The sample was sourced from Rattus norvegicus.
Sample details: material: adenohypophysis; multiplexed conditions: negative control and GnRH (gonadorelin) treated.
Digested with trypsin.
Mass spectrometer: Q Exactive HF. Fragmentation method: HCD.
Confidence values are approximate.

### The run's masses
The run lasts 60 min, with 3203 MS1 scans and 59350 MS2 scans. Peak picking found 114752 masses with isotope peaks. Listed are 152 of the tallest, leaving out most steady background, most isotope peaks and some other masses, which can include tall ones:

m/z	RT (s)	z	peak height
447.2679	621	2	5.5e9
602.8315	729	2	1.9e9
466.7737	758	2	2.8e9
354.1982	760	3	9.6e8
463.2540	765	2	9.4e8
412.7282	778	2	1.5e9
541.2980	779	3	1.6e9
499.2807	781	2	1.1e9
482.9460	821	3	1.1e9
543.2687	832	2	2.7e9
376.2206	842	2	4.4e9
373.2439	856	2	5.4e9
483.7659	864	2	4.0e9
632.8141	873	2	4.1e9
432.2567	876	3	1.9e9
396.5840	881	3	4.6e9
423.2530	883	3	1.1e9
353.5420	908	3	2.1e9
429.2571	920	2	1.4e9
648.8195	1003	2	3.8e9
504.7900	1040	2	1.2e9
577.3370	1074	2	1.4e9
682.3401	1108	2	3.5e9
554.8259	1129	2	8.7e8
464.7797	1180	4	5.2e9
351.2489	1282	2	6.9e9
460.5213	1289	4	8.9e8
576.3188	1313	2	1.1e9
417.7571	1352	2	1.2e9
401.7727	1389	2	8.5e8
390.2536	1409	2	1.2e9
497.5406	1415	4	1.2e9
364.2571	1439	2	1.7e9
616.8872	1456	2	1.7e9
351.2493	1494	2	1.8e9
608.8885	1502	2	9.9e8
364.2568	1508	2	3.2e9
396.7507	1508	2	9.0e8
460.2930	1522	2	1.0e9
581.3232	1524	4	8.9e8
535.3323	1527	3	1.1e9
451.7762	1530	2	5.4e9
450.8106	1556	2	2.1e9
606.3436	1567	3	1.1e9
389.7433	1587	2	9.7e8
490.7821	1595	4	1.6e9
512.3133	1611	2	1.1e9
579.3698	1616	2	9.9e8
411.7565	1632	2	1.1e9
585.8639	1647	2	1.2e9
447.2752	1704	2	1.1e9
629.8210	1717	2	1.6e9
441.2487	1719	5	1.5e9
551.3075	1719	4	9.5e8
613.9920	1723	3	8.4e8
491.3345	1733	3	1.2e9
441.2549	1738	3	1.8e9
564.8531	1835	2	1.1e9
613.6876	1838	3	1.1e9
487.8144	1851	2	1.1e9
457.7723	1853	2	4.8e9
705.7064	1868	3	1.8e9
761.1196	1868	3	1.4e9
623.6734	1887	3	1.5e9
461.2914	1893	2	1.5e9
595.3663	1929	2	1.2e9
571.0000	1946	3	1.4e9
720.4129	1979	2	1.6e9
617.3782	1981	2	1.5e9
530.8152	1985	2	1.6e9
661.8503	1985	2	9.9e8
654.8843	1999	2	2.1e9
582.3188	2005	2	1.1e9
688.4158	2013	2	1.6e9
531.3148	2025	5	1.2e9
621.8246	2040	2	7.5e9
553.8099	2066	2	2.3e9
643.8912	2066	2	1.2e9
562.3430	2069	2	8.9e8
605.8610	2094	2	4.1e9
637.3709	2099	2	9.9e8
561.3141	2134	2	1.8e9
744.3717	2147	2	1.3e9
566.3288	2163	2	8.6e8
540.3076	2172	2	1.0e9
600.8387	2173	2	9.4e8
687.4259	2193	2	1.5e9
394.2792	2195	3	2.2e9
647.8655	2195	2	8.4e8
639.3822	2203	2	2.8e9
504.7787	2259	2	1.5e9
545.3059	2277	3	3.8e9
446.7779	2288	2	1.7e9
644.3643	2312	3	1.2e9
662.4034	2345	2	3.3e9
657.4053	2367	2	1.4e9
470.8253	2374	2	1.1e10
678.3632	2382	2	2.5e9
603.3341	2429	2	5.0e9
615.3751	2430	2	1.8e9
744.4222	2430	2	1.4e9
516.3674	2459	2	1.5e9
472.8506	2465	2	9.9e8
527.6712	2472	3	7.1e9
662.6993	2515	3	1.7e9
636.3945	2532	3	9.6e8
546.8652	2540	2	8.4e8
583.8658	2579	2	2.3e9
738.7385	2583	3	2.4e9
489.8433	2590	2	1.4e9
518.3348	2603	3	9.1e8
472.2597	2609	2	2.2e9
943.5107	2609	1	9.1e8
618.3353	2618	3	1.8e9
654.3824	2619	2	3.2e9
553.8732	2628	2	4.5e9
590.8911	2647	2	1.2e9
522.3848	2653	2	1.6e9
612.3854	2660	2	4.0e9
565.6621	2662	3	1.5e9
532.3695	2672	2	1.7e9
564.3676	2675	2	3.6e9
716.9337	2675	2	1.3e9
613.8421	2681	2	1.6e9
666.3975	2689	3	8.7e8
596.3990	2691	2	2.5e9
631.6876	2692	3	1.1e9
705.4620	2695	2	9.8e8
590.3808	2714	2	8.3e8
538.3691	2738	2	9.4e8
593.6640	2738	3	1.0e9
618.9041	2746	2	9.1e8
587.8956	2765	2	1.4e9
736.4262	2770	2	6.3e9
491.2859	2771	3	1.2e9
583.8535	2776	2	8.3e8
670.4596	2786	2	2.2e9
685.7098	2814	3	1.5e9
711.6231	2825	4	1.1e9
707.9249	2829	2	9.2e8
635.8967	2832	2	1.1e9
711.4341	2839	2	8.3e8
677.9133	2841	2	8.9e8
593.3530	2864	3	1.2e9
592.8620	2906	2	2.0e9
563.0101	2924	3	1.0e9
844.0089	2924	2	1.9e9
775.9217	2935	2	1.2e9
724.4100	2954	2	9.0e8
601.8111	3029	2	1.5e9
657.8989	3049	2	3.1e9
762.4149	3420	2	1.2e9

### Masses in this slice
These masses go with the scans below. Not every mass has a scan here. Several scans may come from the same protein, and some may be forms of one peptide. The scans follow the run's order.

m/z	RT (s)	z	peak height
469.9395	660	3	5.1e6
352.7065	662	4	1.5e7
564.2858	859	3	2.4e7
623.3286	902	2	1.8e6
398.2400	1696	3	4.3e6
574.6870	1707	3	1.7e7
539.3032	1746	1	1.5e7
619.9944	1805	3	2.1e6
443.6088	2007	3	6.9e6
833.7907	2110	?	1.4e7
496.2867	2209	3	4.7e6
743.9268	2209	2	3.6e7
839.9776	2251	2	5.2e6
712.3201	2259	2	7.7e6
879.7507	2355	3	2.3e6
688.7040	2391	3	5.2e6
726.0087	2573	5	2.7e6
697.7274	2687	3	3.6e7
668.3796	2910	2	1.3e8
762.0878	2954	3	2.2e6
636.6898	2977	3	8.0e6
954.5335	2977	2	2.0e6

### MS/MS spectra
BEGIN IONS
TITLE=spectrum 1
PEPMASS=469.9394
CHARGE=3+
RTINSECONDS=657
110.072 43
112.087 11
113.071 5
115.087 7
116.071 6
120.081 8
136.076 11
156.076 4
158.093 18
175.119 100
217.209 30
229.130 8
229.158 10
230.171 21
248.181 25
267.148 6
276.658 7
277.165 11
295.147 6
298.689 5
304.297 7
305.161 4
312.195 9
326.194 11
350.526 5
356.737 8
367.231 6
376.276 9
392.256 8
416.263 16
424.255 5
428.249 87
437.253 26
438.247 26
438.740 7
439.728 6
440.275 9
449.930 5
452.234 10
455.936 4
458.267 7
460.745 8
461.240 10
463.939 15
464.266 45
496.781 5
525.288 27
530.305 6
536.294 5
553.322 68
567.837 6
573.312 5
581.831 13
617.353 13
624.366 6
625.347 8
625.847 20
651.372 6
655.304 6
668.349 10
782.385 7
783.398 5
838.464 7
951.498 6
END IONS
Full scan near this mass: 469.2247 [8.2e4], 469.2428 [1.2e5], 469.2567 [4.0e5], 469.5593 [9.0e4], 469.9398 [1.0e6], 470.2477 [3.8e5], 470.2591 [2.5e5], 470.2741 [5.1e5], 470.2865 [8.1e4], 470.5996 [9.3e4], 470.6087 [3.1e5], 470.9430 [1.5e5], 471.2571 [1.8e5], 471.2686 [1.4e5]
Peptide call: [+229.1629]-ARPSVDHGLAR
Reliability: secure
Other contenders: nothing close
Fragment ions: [(175.119, "y1+"), (416.263, "y4+"), (553.322, "y5+"), (277.165, "y5++"), (668.349, "y6+"), (951.498, "y9+"), (229.158, "b2++"), (428.249, "b6++"), (496.781, "b7++"), (525.288, "b8++"), (581.831, "b9++"), (617.353, "b10++"), (158.093, "y1-NH3+"), (229.130, "y2-NH3+"), (536.294, "y5-NH3+"), (624.366, "b4-NH3+"), (312.195, "b4-H2O++"), (838.464, "b6-NH3+"), (573.312, "b9-NH3++"), (463.939, "precursor-H2O+++"), (464.266, "precursor-NH3+++"), (110.072, "immonium H"), (112.087, "immonium R-NH3"), (230.171, "whole tag")]

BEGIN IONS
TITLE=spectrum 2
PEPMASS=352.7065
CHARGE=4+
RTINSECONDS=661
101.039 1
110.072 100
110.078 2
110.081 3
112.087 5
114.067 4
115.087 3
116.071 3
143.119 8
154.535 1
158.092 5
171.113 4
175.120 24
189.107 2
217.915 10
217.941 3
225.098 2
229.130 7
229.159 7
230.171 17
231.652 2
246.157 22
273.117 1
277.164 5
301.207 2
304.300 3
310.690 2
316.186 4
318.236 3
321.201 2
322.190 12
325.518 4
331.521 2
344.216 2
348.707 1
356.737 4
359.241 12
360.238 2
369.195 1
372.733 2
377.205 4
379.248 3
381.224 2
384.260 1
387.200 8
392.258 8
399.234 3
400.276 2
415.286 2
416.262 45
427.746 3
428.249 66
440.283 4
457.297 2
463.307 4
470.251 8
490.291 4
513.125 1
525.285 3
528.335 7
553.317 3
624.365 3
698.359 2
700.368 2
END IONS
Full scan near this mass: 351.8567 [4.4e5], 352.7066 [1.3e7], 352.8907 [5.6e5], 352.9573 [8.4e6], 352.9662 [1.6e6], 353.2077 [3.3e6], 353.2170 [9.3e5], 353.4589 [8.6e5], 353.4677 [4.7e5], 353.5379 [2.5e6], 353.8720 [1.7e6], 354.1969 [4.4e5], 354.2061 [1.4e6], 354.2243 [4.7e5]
The same neutral mass as scan 1, in a different charge state and at about the same time. The peaks in common include that scan's b2++, b6++, b8++, y1+, y4+, y5+ and y5++.
Peptide call: [+229.1629]-ARPSVDHGLAR
Reliability: secure
Other contenders: nothing close
Fragment ions: [(175.120, "y1+"), (246.157, "y2+"), (359.241, "y3+"), (416.262, "y4+"), (553.317, "y5+"), (277.164, "y5++"), (301.207, "b1+"), (229.159, "b2++"), (321.201, "b4++"), (428.249, "b6++"), (331.521, "b7+++"), (525.285, "b8++"), (158.092, "y1-NH3+"), (229.130, "y2-NH3+"), (399.234, "y4-NH3+"), (440.283, "b2-NH3+"), (624.365, "b4-NH3+"), (143.119, "internal GL-CO"), (171.113, "internal GL"), (110.072, "immonium H"), (112.087, "immonium R-NH3"), (230.171, "whole tag")]

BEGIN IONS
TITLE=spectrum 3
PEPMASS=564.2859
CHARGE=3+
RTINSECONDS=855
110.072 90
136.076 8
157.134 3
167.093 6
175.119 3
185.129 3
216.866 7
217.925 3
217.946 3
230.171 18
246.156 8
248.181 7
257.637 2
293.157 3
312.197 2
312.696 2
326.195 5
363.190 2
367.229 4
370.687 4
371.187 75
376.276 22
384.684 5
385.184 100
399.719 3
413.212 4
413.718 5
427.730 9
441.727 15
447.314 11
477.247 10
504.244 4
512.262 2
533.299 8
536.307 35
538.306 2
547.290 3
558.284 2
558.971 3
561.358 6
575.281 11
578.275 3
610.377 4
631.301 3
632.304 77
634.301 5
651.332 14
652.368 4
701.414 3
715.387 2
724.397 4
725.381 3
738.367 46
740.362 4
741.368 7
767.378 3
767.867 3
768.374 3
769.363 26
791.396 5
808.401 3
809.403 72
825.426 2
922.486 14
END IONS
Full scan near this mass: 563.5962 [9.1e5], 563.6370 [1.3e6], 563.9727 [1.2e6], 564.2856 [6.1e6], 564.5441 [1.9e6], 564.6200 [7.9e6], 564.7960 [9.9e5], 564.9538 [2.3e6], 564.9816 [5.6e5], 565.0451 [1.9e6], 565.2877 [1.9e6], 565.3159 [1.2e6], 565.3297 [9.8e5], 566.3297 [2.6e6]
Peptide call: [+229.1629]-C[+57.0215]GGAGHIASDC[+57.0215]K[+229.1629]
Reliability: secure
Other contenders: nothing close
Fragment ions: [(376.276, "y1+"), (536.307, "y2+"), (651.332, "y3+"), (738.367, "y4+"), (809.403, "y5+"), (922.486, "y6+"), (504.244, "b3+"), (575.281, "b4+"), (632.304, "b5+"), (769.363, "b6+"), (385.184, "b6++"), (441.727, "b7++"), (477.247, "b8++"), (578.275, "b10++"), (634.301, "y3-NH3+"), (791.396, "y5-H2O+"), (547.290, "a4+"), (741.368, "a6+"), (558.284, "precursor-H2O+++"), (157.134, "internal IA-CO"), (185.129, "internal IA"), (110.072, "immonium H"), (230.171, "whole tag")]

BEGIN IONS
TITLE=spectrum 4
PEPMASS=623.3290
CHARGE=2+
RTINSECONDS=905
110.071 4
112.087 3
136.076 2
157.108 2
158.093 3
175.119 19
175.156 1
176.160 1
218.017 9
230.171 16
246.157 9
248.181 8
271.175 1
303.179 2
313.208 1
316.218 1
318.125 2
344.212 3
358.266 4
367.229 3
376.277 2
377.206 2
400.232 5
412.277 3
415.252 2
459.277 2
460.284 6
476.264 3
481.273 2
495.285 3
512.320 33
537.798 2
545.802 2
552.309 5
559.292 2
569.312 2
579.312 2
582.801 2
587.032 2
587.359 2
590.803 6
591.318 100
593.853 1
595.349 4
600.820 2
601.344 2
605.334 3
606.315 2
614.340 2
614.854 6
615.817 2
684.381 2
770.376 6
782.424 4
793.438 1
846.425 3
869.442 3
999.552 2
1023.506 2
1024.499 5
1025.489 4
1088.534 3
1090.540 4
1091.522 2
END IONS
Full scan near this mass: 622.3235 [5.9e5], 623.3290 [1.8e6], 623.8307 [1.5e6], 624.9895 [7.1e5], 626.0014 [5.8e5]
Peptide call: [+229.1629]-M[+15.9949]VPGSEGPAR
Reliability: probable
Other contenders: nothing close
Fragment ions: [(175.119, "y1+"), (246.157, "y2+"), (400.232, "y4+"), (770.376, "y8+"), (869.442, "y9+"), (377.206, "b1+"), (846.425, "b6+"), (157.108, "y1-H2O+"), (158.093, "y1-NH3+"), (412.277, "b2-CH4SO+"), (782.424, "b6-CH4SO+"), (112.087, "immonium R-NH3"), (230.171, "whole tag")]

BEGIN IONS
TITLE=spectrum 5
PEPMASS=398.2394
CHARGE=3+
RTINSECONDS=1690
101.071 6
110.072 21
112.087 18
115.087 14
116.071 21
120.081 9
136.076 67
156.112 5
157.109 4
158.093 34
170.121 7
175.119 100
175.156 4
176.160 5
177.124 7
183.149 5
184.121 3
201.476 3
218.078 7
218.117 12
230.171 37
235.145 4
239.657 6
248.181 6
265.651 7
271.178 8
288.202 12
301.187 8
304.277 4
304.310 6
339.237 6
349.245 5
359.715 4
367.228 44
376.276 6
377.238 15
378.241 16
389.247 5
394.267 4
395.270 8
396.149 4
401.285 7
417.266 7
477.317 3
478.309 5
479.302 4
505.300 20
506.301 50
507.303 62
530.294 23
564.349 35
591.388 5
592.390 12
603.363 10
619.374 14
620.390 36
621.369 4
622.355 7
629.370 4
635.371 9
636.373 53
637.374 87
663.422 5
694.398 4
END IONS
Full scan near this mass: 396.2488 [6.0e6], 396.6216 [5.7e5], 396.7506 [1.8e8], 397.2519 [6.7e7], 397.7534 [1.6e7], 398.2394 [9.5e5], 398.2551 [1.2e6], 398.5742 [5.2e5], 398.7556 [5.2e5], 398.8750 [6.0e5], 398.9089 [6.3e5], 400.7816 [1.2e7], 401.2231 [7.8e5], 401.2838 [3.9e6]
Peptide call: [+229.1629]-HYVYIIR
Reliability: secure
Other contenders: nothing close
Fragment ions: [(175.119, "y1+"), (288.202, "y2+"), (401.285, "y3+"), (564.349, "y4+"), (663.422, "y5+"), (367.228, "b1+"), (184.121, "b1++"), (530.294, "b2+"), (265.651, "b2++"), (629.370, "b3+"), (157.109, "y1-H2O+"), (158.093, "y1-NH3+"), (271.178, "y2-NH3+"), (339.237, "a1+"), (110.072, "immonium H"), (112.087, "immonium R-NH3"), (136.076, "immonium Y"), (230.171, "whole tag")]

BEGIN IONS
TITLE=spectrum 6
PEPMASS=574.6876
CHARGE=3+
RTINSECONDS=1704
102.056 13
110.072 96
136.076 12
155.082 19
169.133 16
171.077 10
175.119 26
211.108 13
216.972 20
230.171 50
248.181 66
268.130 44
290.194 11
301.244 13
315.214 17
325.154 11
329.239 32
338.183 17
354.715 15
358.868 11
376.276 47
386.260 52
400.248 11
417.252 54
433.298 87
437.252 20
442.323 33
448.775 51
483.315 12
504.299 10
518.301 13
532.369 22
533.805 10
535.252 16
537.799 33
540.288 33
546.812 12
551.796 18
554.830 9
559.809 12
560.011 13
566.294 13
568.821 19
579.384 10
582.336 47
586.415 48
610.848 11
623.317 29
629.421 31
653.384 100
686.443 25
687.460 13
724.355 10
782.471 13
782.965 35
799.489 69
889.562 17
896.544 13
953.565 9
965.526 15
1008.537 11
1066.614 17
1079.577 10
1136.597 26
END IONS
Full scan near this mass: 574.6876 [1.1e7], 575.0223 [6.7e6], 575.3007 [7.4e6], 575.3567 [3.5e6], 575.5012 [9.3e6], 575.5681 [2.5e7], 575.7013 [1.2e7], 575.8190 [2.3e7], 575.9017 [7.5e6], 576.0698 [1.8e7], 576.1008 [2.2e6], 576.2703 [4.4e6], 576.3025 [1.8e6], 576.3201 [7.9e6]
Peptide call: [+229.1629]-K[+229.1629]MDTTTPLK[+229.1629]
Reliability: probable
Other contenders: nothing close
Fragment ions: [(376.276, "y1+"), (586.415, "y3+"), (687.460, "y4+"), (889.562, "y6+"), (417.252, "b3++"), (518.301, "b5++"), (568.821, "b6++"), (230.171, "whole tag")]

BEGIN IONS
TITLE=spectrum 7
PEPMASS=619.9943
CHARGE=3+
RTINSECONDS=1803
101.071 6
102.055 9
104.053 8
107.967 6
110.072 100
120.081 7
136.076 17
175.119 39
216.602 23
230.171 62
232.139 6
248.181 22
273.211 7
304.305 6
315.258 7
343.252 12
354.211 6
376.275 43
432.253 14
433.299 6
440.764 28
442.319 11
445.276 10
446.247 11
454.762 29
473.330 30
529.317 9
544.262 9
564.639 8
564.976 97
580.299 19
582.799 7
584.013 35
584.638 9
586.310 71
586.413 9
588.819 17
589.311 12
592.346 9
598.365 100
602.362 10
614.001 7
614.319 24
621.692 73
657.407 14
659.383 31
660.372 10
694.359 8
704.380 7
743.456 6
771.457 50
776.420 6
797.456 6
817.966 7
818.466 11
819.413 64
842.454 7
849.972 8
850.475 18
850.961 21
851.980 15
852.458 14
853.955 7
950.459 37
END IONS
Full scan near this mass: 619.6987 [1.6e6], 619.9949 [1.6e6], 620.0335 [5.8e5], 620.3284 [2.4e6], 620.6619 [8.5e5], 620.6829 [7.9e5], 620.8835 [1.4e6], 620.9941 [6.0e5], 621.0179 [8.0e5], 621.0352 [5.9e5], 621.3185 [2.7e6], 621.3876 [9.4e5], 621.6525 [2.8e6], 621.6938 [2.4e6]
Peptide call: [+229.1629]-LVSQNHMC[+57.0215]GGSIIGR
Reliability: secure
Other contenders: nothing close
Fragment ions: [(175.119, "y1+"), (232.139, "y2+"), (602.362, "y6+"), (659.383, "y7+"), (819.413, "y8+"), (950.459, "y9+"), (544.262, "y10++"), (343.252, "b1+"), (442.319, "b2+"), (657.407, "b4+"), (771.457, "b5+"), (454.762, "b6++"), (446.247, "b6-NH3++"), (315.258, "a1+"), (743.456, "a5+"), (614.319, "precursor-NH3+++"), (101.071, "immonium Q"), (104.053, "immonium M"), (110.072, "immonium H"), (230.171, "whole tag")]

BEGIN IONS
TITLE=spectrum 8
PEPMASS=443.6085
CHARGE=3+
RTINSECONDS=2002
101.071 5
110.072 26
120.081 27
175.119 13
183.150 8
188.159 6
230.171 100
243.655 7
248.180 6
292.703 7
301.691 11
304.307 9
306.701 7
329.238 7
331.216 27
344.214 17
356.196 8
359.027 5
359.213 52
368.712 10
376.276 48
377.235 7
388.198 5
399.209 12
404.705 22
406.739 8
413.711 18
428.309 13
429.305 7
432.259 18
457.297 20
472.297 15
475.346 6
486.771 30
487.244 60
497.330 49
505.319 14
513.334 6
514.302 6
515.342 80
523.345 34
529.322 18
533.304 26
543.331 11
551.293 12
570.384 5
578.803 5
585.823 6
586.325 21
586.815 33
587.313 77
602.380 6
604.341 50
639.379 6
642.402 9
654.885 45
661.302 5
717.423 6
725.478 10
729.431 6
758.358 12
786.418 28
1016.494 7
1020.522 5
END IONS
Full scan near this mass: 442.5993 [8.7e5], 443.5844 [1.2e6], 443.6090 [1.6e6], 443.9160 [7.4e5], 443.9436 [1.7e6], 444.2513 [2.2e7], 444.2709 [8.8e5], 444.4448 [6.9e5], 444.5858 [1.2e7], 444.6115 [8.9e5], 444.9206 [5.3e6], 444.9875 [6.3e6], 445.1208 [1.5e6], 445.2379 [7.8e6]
Peptide call: [+229.1629]-VVSPIATTGVR
Reliability: secure
Other contenders: nothing close
Fragment ions: [(175.119, "y1+"), (432.259, "y4+"), (533.304, "y5+"), (604.341, "y6+"), (717.423, "y7+"), (359.213, "y7++"), (329.238, "b1+"), (428.309, "b2+"), (515.342, "b3+"), (725.478, "b5+"), (586.325, "y6-H2O+"), (587.313, "y6-NH3+"), (497.330, "b3-H2O+"), (230.171, "whole tag")]

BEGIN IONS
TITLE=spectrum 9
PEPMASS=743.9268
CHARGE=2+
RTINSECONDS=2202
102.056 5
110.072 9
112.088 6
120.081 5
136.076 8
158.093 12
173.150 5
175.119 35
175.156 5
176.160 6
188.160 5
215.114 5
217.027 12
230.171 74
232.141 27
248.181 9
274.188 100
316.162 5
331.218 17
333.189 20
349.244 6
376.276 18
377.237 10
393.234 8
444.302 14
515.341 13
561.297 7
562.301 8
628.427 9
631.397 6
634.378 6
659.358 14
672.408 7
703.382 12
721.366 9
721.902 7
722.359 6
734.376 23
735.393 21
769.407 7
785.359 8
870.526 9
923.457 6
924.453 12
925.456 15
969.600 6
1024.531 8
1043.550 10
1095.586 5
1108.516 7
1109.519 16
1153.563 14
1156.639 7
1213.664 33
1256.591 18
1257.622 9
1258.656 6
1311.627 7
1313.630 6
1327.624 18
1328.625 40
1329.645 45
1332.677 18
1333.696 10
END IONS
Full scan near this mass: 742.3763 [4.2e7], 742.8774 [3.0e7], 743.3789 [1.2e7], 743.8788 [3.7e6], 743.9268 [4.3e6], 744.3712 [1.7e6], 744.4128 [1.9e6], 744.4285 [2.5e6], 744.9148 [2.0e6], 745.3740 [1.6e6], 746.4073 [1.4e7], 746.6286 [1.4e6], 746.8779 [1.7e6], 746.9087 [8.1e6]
Peptide call: [+229.1629]-TIALNQVEDVR
Reliability: secure
Other contenders: nothing close
Fragment ions: [(175.119, "y1+"), (274.188, "y2+"), (1043.550, "y9+"), (1156.639, "y10+"), (331.218, "b1+"), (444.302, "b2+"), (515.341, "b3+"), (628.427, "b4+"), (870.526, "b6+"), (969.600, "b7+"), (1213.664, "b9+"), (158.093, "y1-NH3+"), (102.056, "immonium E"), (112.088, "immonium R-NH3"), (230.171, "whole tag")]
Probable second peptide in the scan: [+229.1629]-FGSLC[+57.0215]EVETGR, charge 2, m/z 742.38; its peaks: y2+ 232.141, y3+ 333.189, y5+ 561.297, b4+ 634.378, b6+ 923.457

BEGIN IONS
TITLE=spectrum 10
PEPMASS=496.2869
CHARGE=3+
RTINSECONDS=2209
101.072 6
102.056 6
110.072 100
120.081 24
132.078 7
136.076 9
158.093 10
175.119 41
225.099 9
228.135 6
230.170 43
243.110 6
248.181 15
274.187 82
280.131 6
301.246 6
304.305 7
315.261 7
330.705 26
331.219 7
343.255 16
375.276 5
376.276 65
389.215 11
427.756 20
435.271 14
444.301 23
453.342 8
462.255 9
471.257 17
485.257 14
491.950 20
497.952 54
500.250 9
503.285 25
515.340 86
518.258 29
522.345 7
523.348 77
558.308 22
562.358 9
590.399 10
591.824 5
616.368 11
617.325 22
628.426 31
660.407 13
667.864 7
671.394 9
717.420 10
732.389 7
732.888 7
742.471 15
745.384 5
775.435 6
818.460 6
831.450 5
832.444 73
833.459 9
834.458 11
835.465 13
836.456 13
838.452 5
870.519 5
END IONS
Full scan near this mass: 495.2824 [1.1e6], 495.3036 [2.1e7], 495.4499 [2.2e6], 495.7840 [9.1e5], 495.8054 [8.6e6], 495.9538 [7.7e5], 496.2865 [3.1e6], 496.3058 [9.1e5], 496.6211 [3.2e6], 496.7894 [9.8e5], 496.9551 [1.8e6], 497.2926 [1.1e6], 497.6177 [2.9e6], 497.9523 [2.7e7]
Same neutral mass as scan 9, in a different charge state and at about the same time. Recurring here: scan 9's b1+, b2+, b3+, b4+, b6+, y1+ and y2+.
Peptide call: [+229.1629]-TIALNQVEDVR
Reliability: secure
Other contenders: nothing close
Fragment ions: [(175.119, "y1+"), (274.187, "y2+"), (389.215, "y3+"), (518.258, "y4+"), (617.325, "y5+"), (745.384, "y6+"), (331.219, "b1+"), (444.301, "b2+"), (515.340, "b3+"), (628.426, "b4+"), (742.471, "b5+"), (870.519, "b6+"), (158.093, "y1-NH3+"), (500.250, "y4-H2O+"), (101.072, "immonium Q"), (102.056, "immonium E"), (230.170, "whole tag")]

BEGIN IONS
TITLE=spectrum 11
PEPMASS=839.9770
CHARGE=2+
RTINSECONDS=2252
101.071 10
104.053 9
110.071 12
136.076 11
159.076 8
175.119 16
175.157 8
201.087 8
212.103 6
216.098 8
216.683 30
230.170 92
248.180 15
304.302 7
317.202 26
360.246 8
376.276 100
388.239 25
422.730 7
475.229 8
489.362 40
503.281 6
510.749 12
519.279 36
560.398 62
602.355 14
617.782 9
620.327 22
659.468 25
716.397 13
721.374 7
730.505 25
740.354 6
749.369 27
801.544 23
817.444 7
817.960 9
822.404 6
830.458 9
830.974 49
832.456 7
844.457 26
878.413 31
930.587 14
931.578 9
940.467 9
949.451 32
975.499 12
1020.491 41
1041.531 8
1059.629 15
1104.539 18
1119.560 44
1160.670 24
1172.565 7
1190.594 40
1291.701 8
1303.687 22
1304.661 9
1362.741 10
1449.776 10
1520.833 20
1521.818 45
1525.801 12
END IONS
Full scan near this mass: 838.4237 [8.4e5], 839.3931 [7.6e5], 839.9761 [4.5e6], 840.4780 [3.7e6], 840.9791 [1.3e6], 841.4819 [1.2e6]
Peptide call: unassigned

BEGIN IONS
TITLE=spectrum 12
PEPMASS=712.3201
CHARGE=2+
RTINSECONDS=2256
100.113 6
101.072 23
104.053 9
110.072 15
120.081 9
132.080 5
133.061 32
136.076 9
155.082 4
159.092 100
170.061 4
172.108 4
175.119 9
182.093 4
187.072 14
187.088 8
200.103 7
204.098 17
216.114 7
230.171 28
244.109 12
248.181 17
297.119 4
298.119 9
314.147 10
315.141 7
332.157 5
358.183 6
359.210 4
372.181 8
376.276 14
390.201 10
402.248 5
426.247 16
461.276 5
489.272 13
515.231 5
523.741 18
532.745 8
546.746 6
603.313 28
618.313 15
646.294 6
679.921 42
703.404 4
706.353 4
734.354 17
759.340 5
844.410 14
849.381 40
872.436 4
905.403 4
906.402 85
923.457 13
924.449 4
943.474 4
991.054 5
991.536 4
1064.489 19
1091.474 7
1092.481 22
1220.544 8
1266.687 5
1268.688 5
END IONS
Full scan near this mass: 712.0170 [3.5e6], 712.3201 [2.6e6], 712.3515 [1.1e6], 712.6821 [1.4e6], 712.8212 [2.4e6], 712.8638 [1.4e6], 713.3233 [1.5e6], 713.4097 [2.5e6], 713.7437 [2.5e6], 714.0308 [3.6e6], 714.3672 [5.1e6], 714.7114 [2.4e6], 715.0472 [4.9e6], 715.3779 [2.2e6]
Peptide call: [+229.1629]-C[+57.0215]VNMDGWQAN
Reliability: secure
Other contenders: nothing close
Fragment ions: [(133.061, "y1+"), (204.098, "y2+"), (332.157, "y3+"), (390.201, "b1+"), (489.272, "b2+"), (603.313, "b3+"), (734.354, "b4+"), (849.381, "b5+"), (906.402, "b6+"), (1092.481, "b7+"), (1220.544, "b8+"), (187.072, "y2-NH3+"), (314.147, "y3-H2O+"), (461.276, "a2+"), (1064.489, "a7+"), (172.108, "internal QA-CO"), (200.103, "internal QA"), (216.114, "internal GW-CO"), (244.109, "internal GW"), (101.072, "immonium Q"), (104.053, "immonium M"), (159.092, "immonium W"), (230.171, "whole tag")]

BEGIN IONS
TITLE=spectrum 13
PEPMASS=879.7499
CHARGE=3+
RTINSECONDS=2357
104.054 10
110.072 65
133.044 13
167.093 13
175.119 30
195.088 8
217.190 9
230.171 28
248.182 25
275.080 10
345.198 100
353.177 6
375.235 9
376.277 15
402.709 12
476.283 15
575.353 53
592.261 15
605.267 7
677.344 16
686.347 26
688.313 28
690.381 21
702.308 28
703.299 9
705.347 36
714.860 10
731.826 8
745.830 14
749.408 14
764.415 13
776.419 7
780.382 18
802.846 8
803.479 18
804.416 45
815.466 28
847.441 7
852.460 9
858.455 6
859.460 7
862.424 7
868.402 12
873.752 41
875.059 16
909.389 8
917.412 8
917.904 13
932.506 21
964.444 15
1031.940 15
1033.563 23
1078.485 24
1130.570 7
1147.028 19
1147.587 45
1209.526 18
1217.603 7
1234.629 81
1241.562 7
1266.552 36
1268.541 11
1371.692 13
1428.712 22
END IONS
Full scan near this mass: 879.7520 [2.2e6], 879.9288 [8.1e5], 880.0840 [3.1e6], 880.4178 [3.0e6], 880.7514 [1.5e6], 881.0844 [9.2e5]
Peptide call: [+229.1629]-N[+0.9840]SC[+57.0215]IVC[+57.0215]NMGHSNTEIDVTSLR
Reliability: secure
Other contenders: nothing close
Fragment ions: [(175.119, "y1+"), (375.235, "y3+"), (476.283, "y4+"), (575.353, "y5+"), (690.381, "y6+"), (932.506, "y8+"), (1033.563, "y9+"), (1147.587, "y10+"), (1234.629, "y11+"), (1371.692, "y12+"), (686.347, "y12++"), (1428.712, "y13+"), (714.860, "y13++"), (780.382, "y14++"), (917.412, "y16++"), (1147.028, "y20++"), (345.198, "b1+"), (592.261, "b3+"), (705.347, "b4+"), (804.416, "b5+"), (964.444, "b6+"), (1078.485, "b7+"), (1209.526, "b8+"), (1266.552, "b9+"), (702.308, "b10++"), (745.830, "b11++"), (802.846, "b12++"), (917.904, "b14++"), (1031.940, "b16++"), (1130.570, "y10-NH3+"), (1217.603, "y11-NH3+"), (677.344, "y12-H2O++"), (688.313, "b4-NH3+"), (909.389, "b14-NH3++"), (776.419, "a5+"), (873.752, "precursor-H2O+++"), (167.093, "internal GH-CO"), (195.088, "internal GH"), (275.080, "internal C[+57.0215]N"), (104.054, "immonium M"), (110.072, "immonium H"), (133.044, "immonium C(cam)"), (230.171, "whole tag")]

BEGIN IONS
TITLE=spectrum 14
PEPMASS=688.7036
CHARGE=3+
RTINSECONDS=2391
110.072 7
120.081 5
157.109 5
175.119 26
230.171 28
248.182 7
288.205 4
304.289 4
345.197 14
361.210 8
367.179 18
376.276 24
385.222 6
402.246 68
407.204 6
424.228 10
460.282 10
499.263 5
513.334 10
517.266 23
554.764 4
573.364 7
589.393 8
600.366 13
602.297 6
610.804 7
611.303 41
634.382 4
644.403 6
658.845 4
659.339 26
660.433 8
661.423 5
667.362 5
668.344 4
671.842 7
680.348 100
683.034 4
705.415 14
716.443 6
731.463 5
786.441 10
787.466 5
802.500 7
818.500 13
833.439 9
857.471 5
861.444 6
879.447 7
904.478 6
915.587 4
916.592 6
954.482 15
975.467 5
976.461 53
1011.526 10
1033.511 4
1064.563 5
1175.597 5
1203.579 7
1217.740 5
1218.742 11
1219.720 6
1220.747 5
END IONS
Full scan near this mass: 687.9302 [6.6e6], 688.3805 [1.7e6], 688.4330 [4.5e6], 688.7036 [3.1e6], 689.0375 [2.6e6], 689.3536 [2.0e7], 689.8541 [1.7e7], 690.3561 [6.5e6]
Peptide call: [+229.1629]-YLQAIMDSNAQSHK[+229.1629]
Reliability: secure
Other contenders: nothing close
Fragment ions: [(376.276, "y1+"), (513.334, "y2+"), (600.366, "y3+"), (680.348, "y10++"), (634.382, "b3+"), (705.415, "b4+"), (818.500, "b5+"), (1064.563, "b7+"), (671.842, "y10-NH3++"), (683.034, "precursor-NH3+++"), (110.072, "immonium H"), (230.171, "whole tag")]
Probable second peptide in the scan: [+229.1629]-MVLAAAGGVK[+229.1629], charge 2, m/z 687.93; its peaks: b2+ 460.282, b3+ 573.364, b4+ 644.403, y6+ 731.463, y7+ 802.500, y8+ 915.587

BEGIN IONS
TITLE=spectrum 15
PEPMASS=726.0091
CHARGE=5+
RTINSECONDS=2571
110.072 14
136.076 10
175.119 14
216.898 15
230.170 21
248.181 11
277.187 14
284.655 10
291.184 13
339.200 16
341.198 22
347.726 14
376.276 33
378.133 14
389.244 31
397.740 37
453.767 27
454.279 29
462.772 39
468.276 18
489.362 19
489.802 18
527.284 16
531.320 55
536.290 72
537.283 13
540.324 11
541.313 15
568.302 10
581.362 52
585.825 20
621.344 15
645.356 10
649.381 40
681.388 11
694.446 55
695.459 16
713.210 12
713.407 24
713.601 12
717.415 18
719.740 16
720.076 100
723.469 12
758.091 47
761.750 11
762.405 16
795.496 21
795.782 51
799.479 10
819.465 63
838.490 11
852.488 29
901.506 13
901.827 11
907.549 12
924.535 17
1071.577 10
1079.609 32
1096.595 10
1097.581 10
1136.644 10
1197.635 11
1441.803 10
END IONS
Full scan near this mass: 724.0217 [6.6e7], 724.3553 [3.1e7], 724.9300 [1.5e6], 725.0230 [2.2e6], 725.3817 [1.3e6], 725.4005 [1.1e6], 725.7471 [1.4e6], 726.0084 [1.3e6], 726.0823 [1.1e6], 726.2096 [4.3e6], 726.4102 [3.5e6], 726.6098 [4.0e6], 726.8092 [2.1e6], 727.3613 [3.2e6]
Peptide call: [+229.1629]-HTLITEM[+15.9949]VALNPDFK[+229.1629]PPADYK[+229.1629]PPATR
Reliability: secure
Other contenders: nothing close
Fragment ions: [(175.119, "y1+"), (541.313, "y5+"), (531.320, "y7++"), (1441.803, "y11+"), (649.381, "y13+++"), (1079.609, "y15++"), (720.076, "y15+++"), (758.091, "y16+++"), (795.782, "y17+++"), (819.465, "y18+++"), (852.488, "y19+++"), (901.506, "y20+++"), (468.276, "b2+"), (581.362, "b3+"), (291.184, "b3++"), (694.446, "b4+"), (347.726, "b4++"), (795.496, "b5+"), (924.535, "b6+"), (462.772, "b6++"), (1071.577, "b7+"), (536.290, "b7++"), (585.825, "b8++"), (621.344, "b9++"), (389.244, "b5-H2O++"), (453.767, "b6-H2O++"), (527.284, "b7-H2O++"), (713.210, "precursor-CH4SO^5"), (378.133, "internal TEM[+15.9949]"), (717.415, "internal PDFK[+229.1629]"), (110.072, "immonium H"), (136.076, "immonium Y"), (230.170, "whole tag"), (713.407, "precursor-CH4SO^5 iso1")]

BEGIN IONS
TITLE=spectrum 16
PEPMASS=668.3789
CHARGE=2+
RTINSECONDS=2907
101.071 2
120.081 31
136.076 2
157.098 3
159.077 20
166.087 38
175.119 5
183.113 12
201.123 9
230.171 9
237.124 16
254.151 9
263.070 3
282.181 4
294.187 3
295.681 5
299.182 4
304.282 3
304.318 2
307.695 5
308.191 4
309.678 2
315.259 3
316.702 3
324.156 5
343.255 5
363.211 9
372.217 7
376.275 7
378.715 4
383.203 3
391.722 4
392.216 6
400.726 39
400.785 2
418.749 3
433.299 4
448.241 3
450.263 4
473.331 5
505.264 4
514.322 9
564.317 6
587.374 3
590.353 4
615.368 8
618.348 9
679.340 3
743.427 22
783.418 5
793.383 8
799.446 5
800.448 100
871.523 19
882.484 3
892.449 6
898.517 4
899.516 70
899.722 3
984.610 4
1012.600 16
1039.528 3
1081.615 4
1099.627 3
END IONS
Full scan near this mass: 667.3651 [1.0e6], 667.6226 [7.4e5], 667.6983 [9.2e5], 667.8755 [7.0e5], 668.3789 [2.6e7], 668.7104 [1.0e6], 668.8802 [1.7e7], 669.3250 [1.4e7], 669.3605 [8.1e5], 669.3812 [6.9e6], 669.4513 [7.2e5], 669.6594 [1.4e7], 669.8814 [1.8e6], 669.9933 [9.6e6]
Peptide call: [+229.1629]-LGNTQGVISAF
Reliability: secure
Other contenders: nothing close
Fragment ions: [(166.087, "y1+"), (237.124, "y2+"), (324.156, "y3+"), (343.255, "b1+"), (514.322, "b3+"), (615.368, "b4+"), (743.427, "b5+"), (800.448, "b6+"), (899.516, "b7+"), (1012.600, "b8+"), (1099.627, "b9+"), (783.418, "b6-NH3+"), (882.484, "b7-NH3+"), (1081.615, "b9-H2O+"), (315.259, "a1+"), (587.374, "a4+"), (871.523, "a7+"), (984.610, "a8+"), (157.098, "internal GV"), (159.077, "internal SA"), (183.113, "internal IS-H2O"), (201.123, "internal IS"), (101.071, "immonium Q"), (120.081, "immonium F"), (230.171, "whole tag")]

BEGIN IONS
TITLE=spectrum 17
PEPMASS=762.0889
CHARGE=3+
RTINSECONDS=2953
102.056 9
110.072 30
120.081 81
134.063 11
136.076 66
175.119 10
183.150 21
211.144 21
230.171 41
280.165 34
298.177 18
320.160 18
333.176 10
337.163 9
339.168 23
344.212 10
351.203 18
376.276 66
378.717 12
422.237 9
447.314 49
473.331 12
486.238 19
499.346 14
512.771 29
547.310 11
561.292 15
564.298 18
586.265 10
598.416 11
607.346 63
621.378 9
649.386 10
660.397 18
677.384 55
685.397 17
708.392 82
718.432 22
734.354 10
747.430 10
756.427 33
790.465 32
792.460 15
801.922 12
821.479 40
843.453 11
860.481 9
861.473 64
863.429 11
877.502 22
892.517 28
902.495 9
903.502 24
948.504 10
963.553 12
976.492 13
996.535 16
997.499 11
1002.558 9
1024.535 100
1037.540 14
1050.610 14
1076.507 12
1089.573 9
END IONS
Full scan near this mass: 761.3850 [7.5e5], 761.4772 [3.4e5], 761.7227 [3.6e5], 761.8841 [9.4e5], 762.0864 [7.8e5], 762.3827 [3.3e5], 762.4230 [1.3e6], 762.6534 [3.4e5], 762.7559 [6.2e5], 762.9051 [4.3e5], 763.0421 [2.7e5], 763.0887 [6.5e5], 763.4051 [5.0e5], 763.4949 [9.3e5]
Peptide call: [+229.1629]-MVSISNYPLSAALTC[+57.0215]AK[+229.1629]
Reliability: secure
Other contenders: nothing close
Fragment ions: [(376.276, "y1+"), (447.314, "y2+"), (607.346, "y3+"), (708.392, "y4+"), (821.479, "y5+"), (892.517, "y6+"), (963.553, "y7+"), (547.310, "b3+"), (660.397, "b4+"), (747.430, "b5+"), (861.473, "b6+"), (1024.535, "b7+"), (996.535, "a7+"), (183.150, "internal PL-CO"), (211.144, "internal PL"), (280.165, "internal PLS-H2O"), (298.177, "internal PLS"), (136.076, "immonium Y"), (230.171, "whole tag")]

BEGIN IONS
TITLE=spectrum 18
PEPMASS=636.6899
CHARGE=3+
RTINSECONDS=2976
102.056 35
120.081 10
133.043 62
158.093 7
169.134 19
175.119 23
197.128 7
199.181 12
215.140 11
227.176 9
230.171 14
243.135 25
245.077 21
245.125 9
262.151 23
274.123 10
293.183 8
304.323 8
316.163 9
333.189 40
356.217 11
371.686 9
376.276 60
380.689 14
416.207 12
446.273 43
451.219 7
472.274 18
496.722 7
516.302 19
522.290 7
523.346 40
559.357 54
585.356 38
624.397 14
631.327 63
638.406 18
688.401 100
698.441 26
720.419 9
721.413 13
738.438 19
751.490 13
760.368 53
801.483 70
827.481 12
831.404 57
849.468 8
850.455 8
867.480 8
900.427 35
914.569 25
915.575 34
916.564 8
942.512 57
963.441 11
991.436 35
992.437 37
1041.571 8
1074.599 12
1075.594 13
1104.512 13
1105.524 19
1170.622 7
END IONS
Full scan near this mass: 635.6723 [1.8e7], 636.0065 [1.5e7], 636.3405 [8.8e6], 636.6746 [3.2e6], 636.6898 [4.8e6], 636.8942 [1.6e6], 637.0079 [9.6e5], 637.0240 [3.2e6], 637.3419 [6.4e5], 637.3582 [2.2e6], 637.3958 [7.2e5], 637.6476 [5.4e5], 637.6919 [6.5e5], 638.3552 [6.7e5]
Peptide call: [+229.1629]-NQLIEDVENTFK[+229.1629]
Reliability: secure
Other contenders: nothing close
Fragment ions: [(376.276, "y1+"), (523.346, "y2+"), (624.397, "y3+"), (738.438, "y4+"), (867.480, "y5+"), (522.290, "y11+++"), (472.274, "b2+"), (585.356, "b3+"), (698.441, "b4+"), (827.481, "b5+"), (942.512, "b6+"), (1041.571, "b7+"), (1170.622, "b8+"), (720.419, "y4-H2O+"), (721.413, "y4-NH3+"), (849.468, "y5-H2O+"), (850.455, "y5-NH3+"), (356.217, "internal LIE"), (102.056, "immonium E"), (120.081, "immonium F"), (230.171, "whole tag")]

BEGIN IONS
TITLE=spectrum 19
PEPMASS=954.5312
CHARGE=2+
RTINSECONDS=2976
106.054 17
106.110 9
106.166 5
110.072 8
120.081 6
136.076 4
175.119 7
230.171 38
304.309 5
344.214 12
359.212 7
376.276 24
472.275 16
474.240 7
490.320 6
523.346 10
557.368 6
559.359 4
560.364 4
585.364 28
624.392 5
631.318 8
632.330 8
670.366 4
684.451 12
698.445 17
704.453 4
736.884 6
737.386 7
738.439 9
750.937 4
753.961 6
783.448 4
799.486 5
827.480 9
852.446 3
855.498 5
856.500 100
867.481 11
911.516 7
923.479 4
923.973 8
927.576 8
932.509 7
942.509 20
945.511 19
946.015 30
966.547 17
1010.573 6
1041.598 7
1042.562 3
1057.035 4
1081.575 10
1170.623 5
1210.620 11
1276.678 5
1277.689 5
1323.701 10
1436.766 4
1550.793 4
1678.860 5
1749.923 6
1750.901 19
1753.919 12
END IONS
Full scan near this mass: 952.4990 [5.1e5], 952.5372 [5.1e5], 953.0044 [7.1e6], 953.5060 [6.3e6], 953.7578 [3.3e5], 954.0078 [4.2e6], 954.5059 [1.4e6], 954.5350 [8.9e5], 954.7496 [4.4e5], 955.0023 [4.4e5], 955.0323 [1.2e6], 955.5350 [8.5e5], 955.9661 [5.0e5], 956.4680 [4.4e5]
The same neutral mass as scan 18, at another charge and at about the same time. Shared peaks include scan 18's b5+, b6+, b8+, y1+, y2+, y3+, y4+ and y5+.
Peptide call: [+229.1629]-NQLIEDVENTFK[+229.1629]
Reliability: secure
Other contenders: nothing close
Fragment ions: [(376.276, "y1+"), (523.346, "y2+"), (624.392, "y3+"), (738.439, "y4+"), (867.481, "y5+"), (966.547, "y6+"), (1081.575, "y7+"), (1210.620, "y8+"), (1323.701, "y9+"), (344.214, "b1+"), (472.275, "b2+"), (585.364, "b3+"), (698.445, "b4+"), (827.480, "b5+"), (942.509, "b6+"), (1170.623, "b8+"), (557.368, "a3+"), (799.486, "a5+"), (945.511, "precursor-H2O++"), (946.015, "precursor-NH3++"), (120.081, "immonium F"), (230.171, "whole tag")]

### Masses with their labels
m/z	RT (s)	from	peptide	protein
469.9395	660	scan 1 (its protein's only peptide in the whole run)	[+229.1629]-ARPSVDHGLAR	Dhtkd1 (rests on one peptide)
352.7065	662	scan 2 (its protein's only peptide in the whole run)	[+229.1629]-ARPSVDHGLAR	Dhtkd1 (rests on one peptide)
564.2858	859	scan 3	[+229.1629]-C[+57.0215]GGAGHIASDC[+57.0215]K[+229.1629]	Sf1
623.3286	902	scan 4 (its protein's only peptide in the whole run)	[+229.1629]-M[+15.9949]VPGSEGPAR	Med25 (rests on one peptide)
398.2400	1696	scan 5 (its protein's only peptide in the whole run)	[+229.1629]-HYVYIIR	Sh3pxd2b (rests on one peptide)
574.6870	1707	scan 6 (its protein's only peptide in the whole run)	[+229.1629]-K[+229.1629]MDTTTPLK[+229.1629]	Nelfa (rests on one peptide)
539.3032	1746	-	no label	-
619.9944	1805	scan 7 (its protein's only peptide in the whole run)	[+229.1629]-LVSQNHMC[+57.0215]GGSIIGR	Klkb1 (rests on one peptide)
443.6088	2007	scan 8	[+229.1629]-VVSPIATTGVR	Resp18
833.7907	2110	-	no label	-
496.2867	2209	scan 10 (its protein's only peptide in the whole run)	[+229.1629]-TIALNQVEDVR	Timm50 (rests on one peptide)
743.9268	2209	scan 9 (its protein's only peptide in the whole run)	[+229.1629]-TIALNQVEDVR	Timm50 (rests on one peptide)
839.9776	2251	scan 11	no label	-
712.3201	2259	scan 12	[+229.1629]-C[+57.0215]VNMDGWQAN	Ahcyl1
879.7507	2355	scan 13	[+229.1629]-N[+0.9840]SC[+57.0215]IVC[+57.0215]NMGHSNTEIDVTSLR	Ahcyl1
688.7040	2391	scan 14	[+229.1629]-YLQAIMDSNAQSHK[+229.1629]	a variant or close relative of Mtmr1
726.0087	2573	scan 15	[+229.1629]-HTLITEM[+15.9949]VALNPDFK[+229.1629]PPADYK[+229.1629]PPATR	Sf1
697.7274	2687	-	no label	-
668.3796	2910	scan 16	[+229.1629]-LGNTQGVISAF	Atp5po
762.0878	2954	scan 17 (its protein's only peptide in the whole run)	[+229.1629]-MVSISNYPLSAALTC[+57.0215]AK[+229.1629]	Emg1 (rests on one peptide)
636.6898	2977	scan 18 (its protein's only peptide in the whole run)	[+229.1629]-NQLIEDVENTFK[+229.1629]	Ace2 (rests on one peptide)
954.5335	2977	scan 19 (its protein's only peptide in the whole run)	[+229.1629]-NQLIEDVENTFK[+229.1629]	Ace2 (rests on one peptide)

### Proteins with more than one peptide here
- Scans 3 and 15: 2 peptides of Splicing factor 1 (Sf1, F1LM37). These scans cover residues 112-137 and 284-295 of its 641 residues.
- Scans 12 and 13: 2 peptides of S-adenosylhomocysteine hydrolase-like protein 1 (Ahcyl1, B5DFN2). These scans cover residues 168-177 and 343-363 of its 483 residues.